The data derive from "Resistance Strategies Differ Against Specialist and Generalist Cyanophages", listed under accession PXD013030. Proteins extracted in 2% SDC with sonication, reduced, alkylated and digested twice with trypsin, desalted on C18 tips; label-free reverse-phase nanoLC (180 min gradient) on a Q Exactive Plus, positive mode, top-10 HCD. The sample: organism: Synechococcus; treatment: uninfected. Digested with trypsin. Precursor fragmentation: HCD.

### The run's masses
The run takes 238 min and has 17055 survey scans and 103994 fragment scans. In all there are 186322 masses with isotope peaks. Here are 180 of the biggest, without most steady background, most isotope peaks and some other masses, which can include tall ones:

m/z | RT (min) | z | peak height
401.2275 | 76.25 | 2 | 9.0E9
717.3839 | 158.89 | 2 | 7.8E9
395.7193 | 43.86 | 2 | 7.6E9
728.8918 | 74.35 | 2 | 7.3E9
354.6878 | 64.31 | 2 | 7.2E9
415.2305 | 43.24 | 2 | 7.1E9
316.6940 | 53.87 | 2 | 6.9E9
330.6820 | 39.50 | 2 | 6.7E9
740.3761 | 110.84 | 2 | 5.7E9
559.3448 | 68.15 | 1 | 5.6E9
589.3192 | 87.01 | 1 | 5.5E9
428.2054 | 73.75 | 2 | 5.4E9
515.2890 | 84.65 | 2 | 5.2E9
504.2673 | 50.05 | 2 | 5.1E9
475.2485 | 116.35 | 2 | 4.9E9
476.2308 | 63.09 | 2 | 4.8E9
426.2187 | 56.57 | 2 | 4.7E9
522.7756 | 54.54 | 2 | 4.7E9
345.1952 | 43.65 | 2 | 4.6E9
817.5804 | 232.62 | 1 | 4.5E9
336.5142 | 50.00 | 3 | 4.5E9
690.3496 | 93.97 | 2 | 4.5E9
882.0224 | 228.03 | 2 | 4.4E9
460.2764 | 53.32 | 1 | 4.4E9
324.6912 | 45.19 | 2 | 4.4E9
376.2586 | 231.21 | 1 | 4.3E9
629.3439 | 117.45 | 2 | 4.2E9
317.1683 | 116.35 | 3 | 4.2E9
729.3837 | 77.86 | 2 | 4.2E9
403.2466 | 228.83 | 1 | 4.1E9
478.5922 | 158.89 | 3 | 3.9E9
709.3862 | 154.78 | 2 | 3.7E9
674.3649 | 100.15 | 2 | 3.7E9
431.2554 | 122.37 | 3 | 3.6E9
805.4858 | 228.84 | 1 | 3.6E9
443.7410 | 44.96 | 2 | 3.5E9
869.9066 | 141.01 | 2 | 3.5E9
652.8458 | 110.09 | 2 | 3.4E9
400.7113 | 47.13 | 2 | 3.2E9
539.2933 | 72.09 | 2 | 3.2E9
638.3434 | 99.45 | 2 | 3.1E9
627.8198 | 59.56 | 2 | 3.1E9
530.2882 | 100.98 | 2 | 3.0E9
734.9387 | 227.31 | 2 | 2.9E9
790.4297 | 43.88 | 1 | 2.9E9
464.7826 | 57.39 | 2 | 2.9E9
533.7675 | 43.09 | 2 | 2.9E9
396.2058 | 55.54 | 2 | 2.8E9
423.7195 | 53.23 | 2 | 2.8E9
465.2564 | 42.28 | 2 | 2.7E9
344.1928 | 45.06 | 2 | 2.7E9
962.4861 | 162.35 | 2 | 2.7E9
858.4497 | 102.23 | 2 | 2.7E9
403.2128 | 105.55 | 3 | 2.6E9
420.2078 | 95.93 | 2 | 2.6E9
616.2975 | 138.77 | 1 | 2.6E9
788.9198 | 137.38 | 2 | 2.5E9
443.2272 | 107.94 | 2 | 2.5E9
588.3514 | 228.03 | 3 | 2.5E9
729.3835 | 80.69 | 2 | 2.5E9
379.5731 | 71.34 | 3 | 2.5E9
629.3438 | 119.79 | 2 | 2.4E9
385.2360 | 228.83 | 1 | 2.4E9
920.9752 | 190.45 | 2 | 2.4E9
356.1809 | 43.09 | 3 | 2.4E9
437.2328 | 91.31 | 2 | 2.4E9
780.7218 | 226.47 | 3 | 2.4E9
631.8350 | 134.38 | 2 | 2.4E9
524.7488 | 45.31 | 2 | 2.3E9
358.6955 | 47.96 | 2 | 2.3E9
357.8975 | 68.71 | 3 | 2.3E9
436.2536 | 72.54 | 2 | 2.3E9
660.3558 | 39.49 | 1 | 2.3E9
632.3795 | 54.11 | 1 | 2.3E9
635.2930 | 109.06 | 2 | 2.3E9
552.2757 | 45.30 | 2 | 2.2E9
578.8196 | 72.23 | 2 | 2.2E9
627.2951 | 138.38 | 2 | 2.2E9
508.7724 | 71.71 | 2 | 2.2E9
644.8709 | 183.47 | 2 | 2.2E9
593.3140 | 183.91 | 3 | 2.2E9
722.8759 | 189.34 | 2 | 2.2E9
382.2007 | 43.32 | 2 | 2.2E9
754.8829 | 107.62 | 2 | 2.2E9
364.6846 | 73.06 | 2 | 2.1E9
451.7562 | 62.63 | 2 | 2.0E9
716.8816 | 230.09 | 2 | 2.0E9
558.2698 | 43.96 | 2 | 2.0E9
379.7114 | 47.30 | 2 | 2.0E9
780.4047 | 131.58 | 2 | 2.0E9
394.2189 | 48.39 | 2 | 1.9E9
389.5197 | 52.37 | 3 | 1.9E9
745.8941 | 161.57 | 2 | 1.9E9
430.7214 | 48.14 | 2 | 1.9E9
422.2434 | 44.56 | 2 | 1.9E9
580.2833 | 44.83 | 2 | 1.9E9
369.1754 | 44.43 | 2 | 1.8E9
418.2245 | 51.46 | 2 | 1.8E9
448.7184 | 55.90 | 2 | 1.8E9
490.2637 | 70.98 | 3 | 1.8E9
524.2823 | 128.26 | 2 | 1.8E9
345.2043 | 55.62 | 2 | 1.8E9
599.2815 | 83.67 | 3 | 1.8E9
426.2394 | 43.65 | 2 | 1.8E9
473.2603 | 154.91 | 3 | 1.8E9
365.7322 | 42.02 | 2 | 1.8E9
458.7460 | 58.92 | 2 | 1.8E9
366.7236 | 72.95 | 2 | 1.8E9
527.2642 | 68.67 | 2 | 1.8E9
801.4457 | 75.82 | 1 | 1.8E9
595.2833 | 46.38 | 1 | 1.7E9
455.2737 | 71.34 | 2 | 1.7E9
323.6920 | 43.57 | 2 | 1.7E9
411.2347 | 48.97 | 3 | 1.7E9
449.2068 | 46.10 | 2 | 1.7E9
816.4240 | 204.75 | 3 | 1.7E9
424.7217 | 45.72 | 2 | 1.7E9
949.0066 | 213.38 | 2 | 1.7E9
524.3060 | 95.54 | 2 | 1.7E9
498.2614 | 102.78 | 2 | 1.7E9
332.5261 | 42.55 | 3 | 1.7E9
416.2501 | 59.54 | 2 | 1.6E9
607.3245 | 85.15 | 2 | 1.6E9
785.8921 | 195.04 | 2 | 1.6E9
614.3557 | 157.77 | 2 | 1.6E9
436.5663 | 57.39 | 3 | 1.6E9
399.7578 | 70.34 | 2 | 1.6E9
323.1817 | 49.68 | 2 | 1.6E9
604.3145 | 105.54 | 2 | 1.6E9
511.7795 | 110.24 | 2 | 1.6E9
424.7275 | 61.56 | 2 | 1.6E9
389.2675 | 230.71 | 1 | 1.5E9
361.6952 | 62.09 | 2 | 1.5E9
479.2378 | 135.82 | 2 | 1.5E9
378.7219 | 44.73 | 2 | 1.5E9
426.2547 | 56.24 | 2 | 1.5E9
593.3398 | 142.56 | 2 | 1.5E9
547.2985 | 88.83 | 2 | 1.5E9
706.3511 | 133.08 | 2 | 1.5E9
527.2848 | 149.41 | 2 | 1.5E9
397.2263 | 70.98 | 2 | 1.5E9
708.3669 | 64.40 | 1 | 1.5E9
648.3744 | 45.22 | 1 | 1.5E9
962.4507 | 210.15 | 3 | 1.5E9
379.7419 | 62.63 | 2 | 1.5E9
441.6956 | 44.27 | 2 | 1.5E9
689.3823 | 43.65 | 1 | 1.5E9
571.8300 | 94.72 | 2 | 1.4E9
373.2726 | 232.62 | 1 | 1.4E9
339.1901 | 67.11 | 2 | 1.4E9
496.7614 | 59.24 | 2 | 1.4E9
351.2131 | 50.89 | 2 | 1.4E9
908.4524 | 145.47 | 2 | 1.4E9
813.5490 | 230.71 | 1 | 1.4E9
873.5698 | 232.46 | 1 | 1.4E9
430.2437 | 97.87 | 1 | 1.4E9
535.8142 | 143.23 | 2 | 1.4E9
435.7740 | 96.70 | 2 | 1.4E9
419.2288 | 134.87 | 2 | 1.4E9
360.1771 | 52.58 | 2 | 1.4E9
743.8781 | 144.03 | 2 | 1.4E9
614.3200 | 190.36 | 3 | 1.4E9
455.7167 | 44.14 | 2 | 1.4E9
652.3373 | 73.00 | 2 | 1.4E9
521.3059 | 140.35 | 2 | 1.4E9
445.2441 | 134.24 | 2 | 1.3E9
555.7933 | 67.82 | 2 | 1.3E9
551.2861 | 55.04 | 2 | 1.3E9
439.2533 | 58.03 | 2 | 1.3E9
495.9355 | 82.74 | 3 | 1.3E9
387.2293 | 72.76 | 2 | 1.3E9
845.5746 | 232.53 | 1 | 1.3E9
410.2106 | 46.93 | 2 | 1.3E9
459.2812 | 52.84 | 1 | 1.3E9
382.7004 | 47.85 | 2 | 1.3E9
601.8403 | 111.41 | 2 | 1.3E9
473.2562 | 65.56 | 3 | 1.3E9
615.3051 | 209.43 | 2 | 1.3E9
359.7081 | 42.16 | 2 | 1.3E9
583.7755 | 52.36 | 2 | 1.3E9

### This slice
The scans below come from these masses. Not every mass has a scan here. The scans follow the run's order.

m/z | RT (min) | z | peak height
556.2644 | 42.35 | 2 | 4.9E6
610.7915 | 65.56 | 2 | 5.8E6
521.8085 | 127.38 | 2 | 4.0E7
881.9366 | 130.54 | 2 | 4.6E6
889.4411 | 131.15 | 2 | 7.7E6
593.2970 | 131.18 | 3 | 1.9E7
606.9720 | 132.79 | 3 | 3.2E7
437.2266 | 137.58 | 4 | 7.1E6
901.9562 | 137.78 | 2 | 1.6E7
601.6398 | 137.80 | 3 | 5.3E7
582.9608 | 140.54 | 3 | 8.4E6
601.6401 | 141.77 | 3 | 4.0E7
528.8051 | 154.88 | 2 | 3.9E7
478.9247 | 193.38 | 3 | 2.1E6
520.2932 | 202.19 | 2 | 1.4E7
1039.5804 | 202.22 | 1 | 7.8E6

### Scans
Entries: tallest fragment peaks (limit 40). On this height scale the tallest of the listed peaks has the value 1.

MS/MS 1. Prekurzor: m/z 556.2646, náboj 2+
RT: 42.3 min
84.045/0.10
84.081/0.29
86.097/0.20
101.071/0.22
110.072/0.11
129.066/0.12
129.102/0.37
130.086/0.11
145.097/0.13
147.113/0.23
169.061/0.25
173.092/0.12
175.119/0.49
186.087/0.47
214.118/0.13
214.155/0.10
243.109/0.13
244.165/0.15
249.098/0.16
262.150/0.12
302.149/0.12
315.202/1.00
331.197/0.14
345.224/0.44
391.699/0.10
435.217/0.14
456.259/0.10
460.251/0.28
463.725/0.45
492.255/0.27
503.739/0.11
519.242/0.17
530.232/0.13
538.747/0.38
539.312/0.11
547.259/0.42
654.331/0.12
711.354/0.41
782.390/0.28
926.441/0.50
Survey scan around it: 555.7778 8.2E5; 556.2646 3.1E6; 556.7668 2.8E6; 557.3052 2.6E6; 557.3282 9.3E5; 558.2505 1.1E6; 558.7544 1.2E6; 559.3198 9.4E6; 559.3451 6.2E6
Assignments:
- y1 +R, 175.119
- y3 +GL, 345.224
- y4 +N(deam), 460.251
- y6 +GH, 654.331
- y7 +G, 711.354
- y8 +A, 782.390
- y8++, 391.699
- y9++ +S, 435.217
- y10 +G, 926.441
- y10++, 463.725
- b2 +GQ, 186.087
- b3 +G, 243.109
- y11-NH3++, 519.242
- b2-NH3, 169.061
- prec-H2O++, 547.259
- internal AG, 129.066
- immonium Q-NH3, 84.045
- immonium L/I, 86.097
- immonium Q, 101.071
- immonium H, 110.072
First choice: GQGSAGGHN(deam)GLR (very strong)

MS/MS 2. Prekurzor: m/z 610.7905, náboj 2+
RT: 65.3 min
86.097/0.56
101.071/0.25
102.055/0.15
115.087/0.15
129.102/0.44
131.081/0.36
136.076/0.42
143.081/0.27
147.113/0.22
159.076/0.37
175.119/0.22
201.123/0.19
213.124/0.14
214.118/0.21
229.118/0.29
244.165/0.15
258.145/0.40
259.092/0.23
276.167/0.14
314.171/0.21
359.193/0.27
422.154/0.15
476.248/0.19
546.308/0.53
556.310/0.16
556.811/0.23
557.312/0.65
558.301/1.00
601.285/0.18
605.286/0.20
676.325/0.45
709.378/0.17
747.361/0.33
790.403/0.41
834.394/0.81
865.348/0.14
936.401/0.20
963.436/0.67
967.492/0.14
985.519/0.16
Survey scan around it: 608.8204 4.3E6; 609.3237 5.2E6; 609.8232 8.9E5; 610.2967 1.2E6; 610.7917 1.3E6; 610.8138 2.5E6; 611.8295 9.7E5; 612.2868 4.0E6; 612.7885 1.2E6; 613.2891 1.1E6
Assignments:
- y1 +R, 175.119
- y2 +T, 276.167
- y4 +AE, 476.248
- y5 +E, 605.286
- y6 +A, 676.325
- y7 +A, 747.361
- y8 +S, 834.394
- y9 +E, 963.436
- b2 +SA, 159.076
- b3 +V, 258.145
- a2, 131.081
- immonium E, 102.055
First choice: SAVESAAEAETR (very strong)

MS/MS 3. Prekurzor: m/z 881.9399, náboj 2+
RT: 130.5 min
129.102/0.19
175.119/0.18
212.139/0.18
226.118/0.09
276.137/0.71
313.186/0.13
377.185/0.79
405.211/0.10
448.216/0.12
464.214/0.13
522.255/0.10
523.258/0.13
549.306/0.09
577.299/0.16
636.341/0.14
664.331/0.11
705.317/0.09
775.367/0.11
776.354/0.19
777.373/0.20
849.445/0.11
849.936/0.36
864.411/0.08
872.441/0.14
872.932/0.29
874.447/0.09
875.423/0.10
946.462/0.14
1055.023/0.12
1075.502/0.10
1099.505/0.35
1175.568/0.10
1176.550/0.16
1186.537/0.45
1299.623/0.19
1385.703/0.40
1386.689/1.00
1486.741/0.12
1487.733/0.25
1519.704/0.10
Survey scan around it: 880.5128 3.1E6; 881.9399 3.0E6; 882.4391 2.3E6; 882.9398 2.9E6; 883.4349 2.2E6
Assignments:
- y1 +R, 175.119
- y4 +SQ(deam)G, 448.216
- y7 +AAD, 705.317
- y8 +A, 776.354
- y9 +V, 875.423
- y10 +A, 946.462
- y11 +E, 1075.502
- y12 +T, 1176.550
- y14 +PL, 1386.689
- y15 +T, 1487.733
- b2 +M(ox)K, 276.137
- b3 +T, 377.185
- b2-CH4SO, 212.139
- b3-CH4SO, 313.186
- prec-CH4SO++, 849.936
- prec-H2O++, 872.932
First choice: M(ox)KTPLTEAVAAADSQ(deam)GR (strong)

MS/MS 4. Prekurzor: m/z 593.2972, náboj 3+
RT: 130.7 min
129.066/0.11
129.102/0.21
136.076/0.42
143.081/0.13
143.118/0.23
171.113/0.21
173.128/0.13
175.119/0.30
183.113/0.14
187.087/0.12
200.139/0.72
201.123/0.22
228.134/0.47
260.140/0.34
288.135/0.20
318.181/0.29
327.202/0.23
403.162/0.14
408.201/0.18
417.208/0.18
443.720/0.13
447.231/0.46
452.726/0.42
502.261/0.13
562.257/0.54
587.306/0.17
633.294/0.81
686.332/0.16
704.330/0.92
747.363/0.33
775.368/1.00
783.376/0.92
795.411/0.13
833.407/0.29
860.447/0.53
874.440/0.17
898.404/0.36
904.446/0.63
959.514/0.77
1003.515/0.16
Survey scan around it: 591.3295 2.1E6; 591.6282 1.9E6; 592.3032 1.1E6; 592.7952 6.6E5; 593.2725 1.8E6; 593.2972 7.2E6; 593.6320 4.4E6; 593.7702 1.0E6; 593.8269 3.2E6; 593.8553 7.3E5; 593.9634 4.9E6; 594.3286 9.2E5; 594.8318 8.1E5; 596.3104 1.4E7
Assignments:
- y1 +R, 175.119
- y4 +SQG, 447.231
- y5 +D, 562.257
- y6 +A, 633.294
- y7 +A, 704.330
- y8 +A, 775.368
- y9 +V, 874.440
- b7, 833.407
- b7++, 417.208
- b8 +A, 904.446
- b8++, 452.726
- b9 +V, 1003.515
- b9++, 502.261
- b7-H2O++, 408.201
- b8-H2O++, 443.720
- internal AA, 143.081
- internal AV-CO, 143.118
- internal AV, 171.113
- internal KTP, 327.202
First choice: M(diox)KTPLTEAVAAADSQGR (moderate)

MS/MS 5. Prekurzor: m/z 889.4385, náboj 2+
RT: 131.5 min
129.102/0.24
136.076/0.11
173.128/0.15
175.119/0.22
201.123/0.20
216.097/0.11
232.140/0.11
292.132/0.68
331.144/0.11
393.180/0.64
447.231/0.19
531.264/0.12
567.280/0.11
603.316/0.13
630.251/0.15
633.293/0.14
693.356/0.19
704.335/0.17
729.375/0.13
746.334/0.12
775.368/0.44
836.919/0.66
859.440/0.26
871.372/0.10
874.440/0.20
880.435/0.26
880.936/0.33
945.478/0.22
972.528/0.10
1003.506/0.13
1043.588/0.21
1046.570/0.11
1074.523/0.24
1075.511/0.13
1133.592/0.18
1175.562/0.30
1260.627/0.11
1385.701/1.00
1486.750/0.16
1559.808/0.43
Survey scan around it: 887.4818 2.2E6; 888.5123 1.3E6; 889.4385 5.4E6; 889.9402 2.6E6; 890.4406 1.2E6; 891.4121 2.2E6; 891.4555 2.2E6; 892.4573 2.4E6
Assignments:
- y1 +R, 175.119
- y2 +G, 232.140
- y4 +SQ, 447.231
- y6 +AD, 633.293
- y7 +A, 704.335
- y8 +A, 775.368
- y9 +V, 874.440
- y10 +A, 945.478
- y11 +E, 1074.523
- y12 +T, 1175.562
- y14 +PL, 1385.701
- y14++, 693.356
- y15 +T, 1486.750
- b2 +M(diox)K, 292.132
- b3 +T, 393.180
- b5 +PL, 603.316
- b9, 1003.506
- prec-H2O++, 880.435
- prec-NH3++, 880.936
- internal SQ, 216.097
First choice: M(diox)KTPLTEAVAAADSQGR (strong)

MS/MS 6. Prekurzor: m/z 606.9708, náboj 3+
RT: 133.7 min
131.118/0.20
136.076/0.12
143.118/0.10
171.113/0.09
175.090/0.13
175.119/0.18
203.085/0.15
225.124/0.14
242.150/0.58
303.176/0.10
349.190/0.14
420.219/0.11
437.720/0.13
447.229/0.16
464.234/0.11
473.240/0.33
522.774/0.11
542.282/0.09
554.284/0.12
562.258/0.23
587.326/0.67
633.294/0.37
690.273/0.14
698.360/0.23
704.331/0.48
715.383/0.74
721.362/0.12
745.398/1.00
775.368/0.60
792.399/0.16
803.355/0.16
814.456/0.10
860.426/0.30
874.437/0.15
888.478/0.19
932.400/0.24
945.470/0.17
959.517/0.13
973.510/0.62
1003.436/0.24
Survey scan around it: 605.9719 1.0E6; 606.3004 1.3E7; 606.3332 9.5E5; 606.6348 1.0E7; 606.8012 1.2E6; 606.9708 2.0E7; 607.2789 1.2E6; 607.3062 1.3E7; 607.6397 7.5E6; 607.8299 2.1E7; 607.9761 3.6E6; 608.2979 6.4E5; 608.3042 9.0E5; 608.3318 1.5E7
Assignments:
- y1 +R, 175.119
- y4 +SQG, 447.229
- y5 +D, 562.258
- y6 +A, 633.294
- y7 +A, 704.331
- y8 +A, 775.368
- b7, 874.437
- b7++, 437.720
- b8 +A, 945.470
- b8++, 473.240
- b9++ +V, 522.774
- b8-H2O++, 464.234
- internal AV-CO, 143.118
- internal AV, 171.113
- internal AVA, 242.150
First choice: (cam)-M(ox)KTPLTEAVAAADSQGR (very weak) or M(ox)K(cam)TPLTEAVAAADSQGR (very weak) or M(ox)KTPLTE(cam)AVAAADSQGR (very weak)
The site of the modification is ambiguous.

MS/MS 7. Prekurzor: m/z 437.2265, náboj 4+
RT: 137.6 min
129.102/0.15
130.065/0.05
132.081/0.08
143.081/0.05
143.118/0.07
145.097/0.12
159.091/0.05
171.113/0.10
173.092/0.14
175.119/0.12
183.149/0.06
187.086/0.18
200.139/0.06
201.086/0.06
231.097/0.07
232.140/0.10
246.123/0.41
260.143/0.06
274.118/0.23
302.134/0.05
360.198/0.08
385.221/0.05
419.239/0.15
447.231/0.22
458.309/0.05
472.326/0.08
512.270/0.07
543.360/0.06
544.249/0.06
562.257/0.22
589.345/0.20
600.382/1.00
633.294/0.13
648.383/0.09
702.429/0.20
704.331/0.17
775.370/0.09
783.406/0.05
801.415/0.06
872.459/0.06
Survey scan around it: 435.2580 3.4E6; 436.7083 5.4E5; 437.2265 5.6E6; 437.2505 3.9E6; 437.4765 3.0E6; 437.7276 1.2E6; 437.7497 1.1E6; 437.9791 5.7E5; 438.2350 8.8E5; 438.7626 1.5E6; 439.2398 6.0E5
Relative to scan 5, this peptide measures about 31.99 Da lighter. Shared peaks include scan 5's y1, y2, y4, y6, y7 and y8. Shifted by that mass: that scan's b2 to 260.143.
Assignments:
- y1 +R, 175.119
- y2 +G, 232.140
- y3 +Q, 360.198
- y4 +S, 447.231
- y5 +D, 562.257
- y6 +A, 633.294
- y7 +A, 704.331
- y8 +A, 775.370
- b2 +MK, 260.143
- b7, 801.415
- b8 +A, 872.459
- y5-H2O, 544.249
- b7-H2O, 783.406
- internal TEA, 302.134
- internal PLTEA, 512.270
First choice: MKTPLTEAVAAADSQGR (very strong)

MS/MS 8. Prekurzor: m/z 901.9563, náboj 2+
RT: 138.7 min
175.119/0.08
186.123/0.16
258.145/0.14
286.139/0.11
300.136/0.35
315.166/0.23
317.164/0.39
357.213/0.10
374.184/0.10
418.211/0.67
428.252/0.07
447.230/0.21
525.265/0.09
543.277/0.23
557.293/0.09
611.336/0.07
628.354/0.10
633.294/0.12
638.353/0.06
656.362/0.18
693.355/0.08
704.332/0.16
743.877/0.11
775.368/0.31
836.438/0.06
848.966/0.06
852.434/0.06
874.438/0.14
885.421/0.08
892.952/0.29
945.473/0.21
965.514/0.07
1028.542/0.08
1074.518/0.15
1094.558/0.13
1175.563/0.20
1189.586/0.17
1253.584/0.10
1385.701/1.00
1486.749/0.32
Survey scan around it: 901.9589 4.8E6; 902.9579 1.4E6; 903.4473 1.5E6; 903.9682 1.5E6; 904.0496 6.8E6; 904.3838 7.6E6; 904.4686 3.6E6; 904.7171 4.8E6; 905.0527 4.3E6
Compared with scan 7, this peptide measures about 57.02 Da heavier. The peaks in common include scan 7's y1, y4, y6, y7 and y8. Shifted by that mass: scan 7's b2 to 317.164.
Assignments:
- y1 +R, 175.119
- y4 +SQG, 447.230
- y6 +AD, 633.294
- y7 +A, 704.332
- y8 +A, 775.368
- y9 +V, 874.438
- y10 +A, 945.473
- y11 +E, 1074.518
- y12 +T, 1175.563
- y14 +PL, 1385.701
- y14++, 693.355
- y15 +T, 1486.749
- y15++, 743.877
- y16++ +K(cam), 836.438
- b2 +MK(cam), 317.164
- b3 +T, 418.211
- b5 +PL, 628.354
- b9, 1028.542
- b2-NH3, 300.136
- prec-H2O++, 892.952
- internal PLTEAV, 611.336
First choice: MK(cam)TPLTEAVAAADSQGR (weak) or (cam)-MKTPLTEAVAAADSQGR (very weak)
The site of the modification is ambiguous.

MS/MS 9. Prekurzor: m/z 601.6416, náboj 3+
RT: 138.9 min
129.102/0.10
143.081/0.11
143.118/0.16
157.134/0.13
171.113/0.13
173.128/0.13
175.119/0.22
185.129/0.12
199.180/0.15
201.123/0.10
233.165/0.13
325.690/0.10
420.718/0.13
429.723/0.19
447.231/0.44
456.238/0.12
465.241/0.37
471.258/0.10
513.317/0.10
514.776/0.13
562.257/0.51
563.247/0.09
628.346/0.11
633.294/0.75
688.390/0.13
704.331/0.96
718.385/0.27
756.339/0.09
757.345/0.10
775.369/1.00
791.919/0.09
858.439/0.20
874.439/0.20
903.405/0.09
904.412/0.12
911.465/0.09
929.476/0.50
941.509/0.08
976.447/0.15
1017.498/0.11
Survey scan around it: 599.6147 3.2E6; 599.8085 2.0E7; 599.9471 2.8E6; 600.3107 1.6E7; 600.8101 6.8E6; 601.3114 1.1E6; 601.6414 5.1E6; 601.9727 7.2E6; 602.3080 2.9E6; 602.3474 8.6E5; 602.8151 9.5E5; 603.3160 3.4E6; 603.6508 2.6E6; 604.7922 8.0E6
Assignments:
- y1 +R, 175.119
- y4 +SQG, 447.231
- y5 +D, 562.257
- y6 +A, 633.294
- y7 +A, 704.331
- y8 +A, 775.369
- y9 +V, 874.439
- b5, 628.346
- b7 +TE, 858.439
- b7++, 429.723
- b8 +A, 929.476
- b8++, 465.241
- b9++ +V, 514.776
- b7-H2O++, 420.718
- b8-H2O, 911.465
- b8-H2O++, 456.238
- internal AA, 143.081
- internal AV-CO, 143.118
- internal AV, 171.113
First choice: (cam)-MKTPLTEAVAAADSQGR (very weak) or MK(cam)TPLTEAVAAADSQGR (very weak) or M(cam)KTPLTEAVAAADSQGR (very weak)
The site of the modification is ambiguous.

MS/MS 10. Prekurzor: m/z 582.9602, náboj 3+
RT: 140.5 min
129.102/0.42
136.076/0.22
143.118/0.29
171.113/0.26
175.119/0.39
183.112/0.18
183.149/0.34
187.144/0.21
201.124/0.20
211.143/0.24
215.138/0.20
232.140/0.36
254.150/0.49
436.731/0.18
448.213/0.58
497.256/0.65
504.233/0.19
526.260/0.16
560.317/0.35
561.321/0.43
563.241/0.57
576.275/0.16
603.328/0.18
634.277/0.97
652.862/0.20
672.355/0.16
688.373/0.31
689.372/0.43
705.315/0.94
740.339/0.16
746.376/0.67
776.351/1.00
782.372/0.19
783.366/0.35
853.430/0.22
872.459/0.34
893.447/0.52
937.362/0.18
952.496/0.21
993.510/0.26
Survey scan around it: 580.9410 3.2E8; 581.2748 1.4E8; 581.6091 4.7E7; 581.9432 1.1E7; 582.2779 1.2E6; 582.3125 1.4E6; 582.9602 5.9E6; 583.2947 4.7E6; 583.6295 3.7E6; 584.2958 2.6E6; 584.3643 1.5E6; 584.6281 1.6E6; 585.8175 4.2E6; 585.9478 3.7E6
Compared with scan 7, this peptide measures about 0.98 Da heavier. The peaks in common include that scan's b8, y1 and y2. Moved by the same mass: that scan's y4 to 448.213, y5 to 563.241, y6 to 634.277, y7 to 705.315, y8 to 776.351.
Assignments:
- y1 +R, 175.119
- y2 +G, 232.140
- y4 +SQ(deam), 448.213
- y5 +D, 563.241
- y6 +A, 634.277
- y7 +A, 705.315
- y8 +A, 776.351
- b8, 872.459
- b8++, 436.731
First choice: MKTPLTEAVAAADSQ(deam)GR (very strong)

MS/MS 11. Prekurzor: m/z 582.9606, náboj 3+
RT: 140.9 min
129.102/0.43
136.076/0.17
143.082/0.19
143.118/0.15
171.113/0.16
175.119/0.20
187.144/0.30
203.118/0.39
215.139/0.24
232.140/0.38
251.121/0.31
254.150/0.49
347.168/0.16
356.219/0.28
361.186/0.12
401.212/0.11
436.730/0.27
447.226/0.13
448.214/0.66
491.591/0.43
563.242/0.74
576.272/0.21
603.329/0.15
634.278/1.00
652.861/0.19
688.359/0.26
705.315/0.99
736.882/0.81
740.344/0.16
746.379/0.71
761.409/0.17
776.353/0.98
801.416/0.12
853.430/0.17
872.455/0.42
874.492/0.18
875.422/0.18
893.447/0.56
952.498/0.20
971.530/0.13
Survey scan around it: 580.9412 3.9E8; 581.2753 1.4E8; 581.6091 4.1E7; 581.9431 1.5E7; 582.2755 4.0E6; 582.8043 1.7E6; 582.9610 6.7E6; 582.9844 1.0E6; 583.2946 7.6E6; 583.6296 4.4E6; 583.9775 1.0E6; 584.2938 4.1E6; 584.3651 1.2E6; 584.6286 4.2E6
The same precursor as scan 10 and at about the same time. Recurring here: scan 10's b8++, y1, y2, y4, y5, y6, y7 and y8.
Assignments:
- y1 +R, 175.119
- y2 +G, 232.140
- y4 +SQ(deam), 448.214
- y5 +D, 563.242
- y6 +A, 634.278
- y7 +A, 705.315
- y8 +A, 776.353
- y9 +V, 875.422
- b3 +MKT, 361.186
- b7, 801.416
- b7++, 401.212
- b8 +A, 872.455
- b8++, 436.730
- b9 +V, 971.530
- internal AA, 143.082
- internal AV-CO, 143.118
- internal AV, 171.113
- internal LT-CO, 187.144
- internal LT, 215.139
First choice: MKTPLTEAVAAADSQ(deam)GR (strong)

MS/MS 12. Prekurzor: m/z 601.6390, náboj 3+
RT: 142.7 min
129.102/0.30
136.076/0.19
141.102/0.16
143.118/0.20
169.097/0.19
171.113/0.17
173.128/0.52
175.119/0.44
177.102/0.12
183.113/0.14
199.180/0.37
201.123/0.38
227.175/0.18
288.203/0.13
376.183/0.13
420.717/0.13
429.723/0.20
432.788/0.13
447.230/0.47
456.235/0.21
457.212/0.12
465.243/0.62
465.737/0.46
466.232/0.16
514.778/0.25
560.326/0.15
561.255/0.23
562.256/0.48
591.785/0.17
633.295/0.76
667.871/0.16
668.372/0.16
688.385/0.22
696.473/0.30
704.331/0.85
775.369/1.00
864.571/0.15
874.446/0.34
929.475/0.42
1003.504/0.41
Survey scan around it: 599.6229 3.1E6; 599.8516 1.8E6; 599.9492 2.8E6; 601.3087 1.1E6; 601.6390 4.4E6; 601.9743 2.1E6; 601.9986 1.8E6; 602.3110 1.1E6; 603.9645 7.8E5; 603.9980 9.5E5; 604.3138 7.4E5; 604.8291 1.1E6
Assignments:
- y1 +R, 175.119
- y4 +SQG, 447.230
- y5 +D, 562.256
- y6 +A, 633.295
- y7 +A, 704.331
- y8 +A, 775.369
- b7++, 429.723
- b8 +A, 929.475
- b8++, 465.243
- b9++ +V, 514.778
- b7-H2O++, 420.717
- b8-H2O++, 456.235
- internal AV-CO, 143.118
- internal AV, 171.113
First choice: (cam)-MKTPLTEAVAAADSQGR (very weak) or MK(cam)TPLTEAVAAADSQGR (very weak) or M(cam)KTPLTEAVAAADSQGR (very weak) or MKTPLTE(cam)AVAAADSQGR (very weak)
The site of the modification is ambiguous.

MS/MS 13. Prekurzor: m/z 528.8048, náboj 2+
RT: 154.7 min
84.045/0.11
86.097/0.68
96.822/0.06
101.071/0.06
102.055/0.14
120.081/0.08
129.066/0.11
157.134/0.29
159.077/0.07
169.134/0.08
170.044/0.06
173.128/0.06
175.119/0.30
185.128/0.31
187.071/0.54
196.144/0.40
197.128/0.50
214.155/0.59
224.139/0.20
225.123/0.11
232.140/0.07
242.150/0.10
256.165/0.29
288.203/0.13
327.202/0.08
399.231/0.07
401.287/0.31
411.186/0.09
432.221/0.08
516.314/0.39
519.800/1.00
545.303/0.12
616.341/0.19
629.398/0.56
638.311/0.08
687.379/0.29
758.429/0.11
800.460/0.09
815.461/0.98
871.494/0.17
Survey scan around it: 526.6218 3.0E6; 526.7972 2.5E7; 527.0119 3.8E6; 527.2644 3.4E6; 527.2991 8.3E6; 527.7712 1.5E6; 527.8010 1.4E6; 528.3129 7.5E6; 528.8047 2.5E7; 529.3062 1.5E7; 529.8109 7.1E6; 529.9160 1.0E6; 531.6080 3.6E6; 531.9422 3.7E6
Assignments:
- y1 +R, 175.119
- y2 +L, 288.203
- y3 +L, 401.287
- y4 +D, 516.314
- y5 +L, 629.398
- y7 +GE, 815.461
- b2 +QI, 242.150
- y7-H2O++, 399.231
- b2-H2O, 224.139
- b2-NH3, 225.123
- b4-NH3, 411.186
- b6-H2O, 638.311
- a1, 101.071
- a2, 214.155
- prec-H2O++, 519.800
- internal GE-CO, 159.077
- internal GE, 187.071
- immonium E-H2O, 84.045
- immonium L/I, 86.097
- immonium E, 102.055
First choice: QIGELDLLR (very strong)
Another precursor seems to contribute: ALALAALAEGR [z=2] - b2 185.128, y2 232.140, b3 256.165, y4 432.221, y5 545.303, y6 616.341, y7 687.379, y8 800.460, y9 871.494

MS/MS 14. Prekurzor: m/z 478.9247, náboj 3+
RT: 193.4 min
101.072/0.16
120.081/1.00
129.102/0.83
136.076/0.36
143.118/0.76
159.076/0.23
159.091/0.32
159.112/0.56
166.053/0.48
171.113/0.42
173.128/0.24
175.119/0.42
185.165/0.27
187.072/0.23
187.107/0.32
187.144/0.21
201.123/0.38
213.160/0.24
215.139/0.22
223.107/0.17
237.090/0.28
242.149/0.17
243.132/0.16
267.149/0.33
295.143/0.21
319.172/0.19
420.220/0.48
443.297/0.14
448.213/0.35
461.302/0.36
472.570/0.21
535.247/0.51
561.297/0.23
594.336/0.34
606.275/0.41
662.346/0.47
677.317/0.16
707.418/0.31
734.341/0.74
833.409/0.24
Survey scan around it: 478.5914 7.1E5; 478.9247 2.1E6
Assignments:
- y1 +R, 175.119
- y3 +SG, 319.172
- y4 +E, 448.213
- y5 +L, 561.297
- y6 +T, 662.346
- b2 +GE, 187.072
- a2, 159.076
- immonium F, 120.081
First choice: GEGIVAFVTLESGR (strong)
Another precursor seems to contribute: SVITTVVGAADSASR [z=3] - b2 187.107, y4 420.220, y5 535.247, y7 677.317, y8 734.341, y9 833.409

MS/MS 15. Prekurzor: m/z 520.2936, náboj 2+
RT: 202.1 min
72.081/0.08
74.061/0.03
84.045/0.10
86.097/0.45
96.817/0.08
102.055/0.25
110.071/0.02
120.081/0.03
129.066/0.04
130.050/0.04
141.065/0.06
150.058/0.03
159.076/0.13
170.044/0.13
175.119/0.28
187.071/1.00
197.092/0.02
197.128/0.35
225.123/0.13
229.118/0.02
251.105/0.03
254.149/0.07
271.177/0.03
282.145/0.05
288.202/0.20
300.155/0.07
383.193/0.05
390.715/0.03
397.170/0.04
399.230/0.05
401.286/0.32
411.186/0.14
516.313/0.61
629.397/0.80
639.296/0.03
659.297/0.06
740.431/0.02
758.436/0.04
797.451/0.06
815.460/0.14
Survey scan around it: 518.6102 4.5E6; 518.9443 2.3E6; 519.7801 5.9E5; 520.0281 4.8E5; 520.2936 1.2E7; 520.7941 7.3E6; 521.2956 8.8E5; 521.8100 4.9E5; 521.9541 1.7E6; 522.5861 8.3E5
Against scan 13, the neutral mass is about 17.02 Da lighter. The peaks in common include scan 13's y1, y2, y3, y4, y5 and y7. Moved by the same mass: that scan's b2 to 225.123.
Assignments:
- y1 +R, 175.119
- y2 +L, 288.202
- y3 +L, 401.286
- y4 +D, 516.313
- y5 +L, 629.397
- y6 +E, 758.436
- y7 +G, 815.460
- b2 +(pyro)-QI, 225.123
- b3 +G, 282.145
- b4 +E, 411.186
- b6 +LD, 639.296
- y2-NH3, 271.177
- y6-H2O, 740.431
- y7-H2O, 797.451
- y7-H2O++, 399.230
- a1, 84.045
- a2, 197.128
- a3, 254.149
- a4, 383.193
- internal GE-CO, 159.076
- internal GE, 187.071
- internal LD, 229.118
- internal IGE, 300.155
- immonium L/I, 86.097
- immonium E, 102.055
First choice: (pyro)-QIGELDLLR (very strong)

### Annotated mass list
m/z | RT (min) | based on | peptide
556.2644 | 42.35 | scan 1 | GQGSAGGHN(deam)GLR
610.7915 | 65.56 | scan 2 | SAVESAAEAETR
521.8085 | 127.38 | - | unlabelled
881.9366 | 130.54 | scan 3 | M(ox)KTPLTEAVAAADSQ(deam)GR
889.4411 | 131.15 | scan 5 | M(diox)KTPLTEAVAAADSQGR
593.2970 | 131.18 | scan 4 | M(diox)KTPLTEAVAAADSQGR (uncertain)
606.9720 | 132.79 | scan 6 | (cam)-M(ox)KTPLTEAVAAADSQGR (only a guess)
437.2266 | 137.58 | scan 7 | MKTPLTEAVAAADSQGR
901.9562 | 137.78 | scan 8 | MK(cam)TPLTEAVAAADSQGR (uncertain)
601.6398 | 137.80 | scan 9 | (cam)-MKTPLTEAVAAADSQGR (only a guess)
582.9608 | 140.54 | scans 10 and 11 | MKTPLTEAVAAADSQ(deam)GR
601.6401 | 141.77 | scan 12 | (cam)-MKTPLTEAVAAADSQGR (only a guess)
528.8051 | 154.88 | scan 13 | QIGELDLLR
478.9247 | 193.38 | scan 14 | GEGIVAFVTLESGR
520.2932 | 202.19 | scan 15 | (pyro)-QIGELDLLR
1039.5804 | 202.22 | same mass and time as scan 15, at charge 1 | (pyro)-QIGELDLLR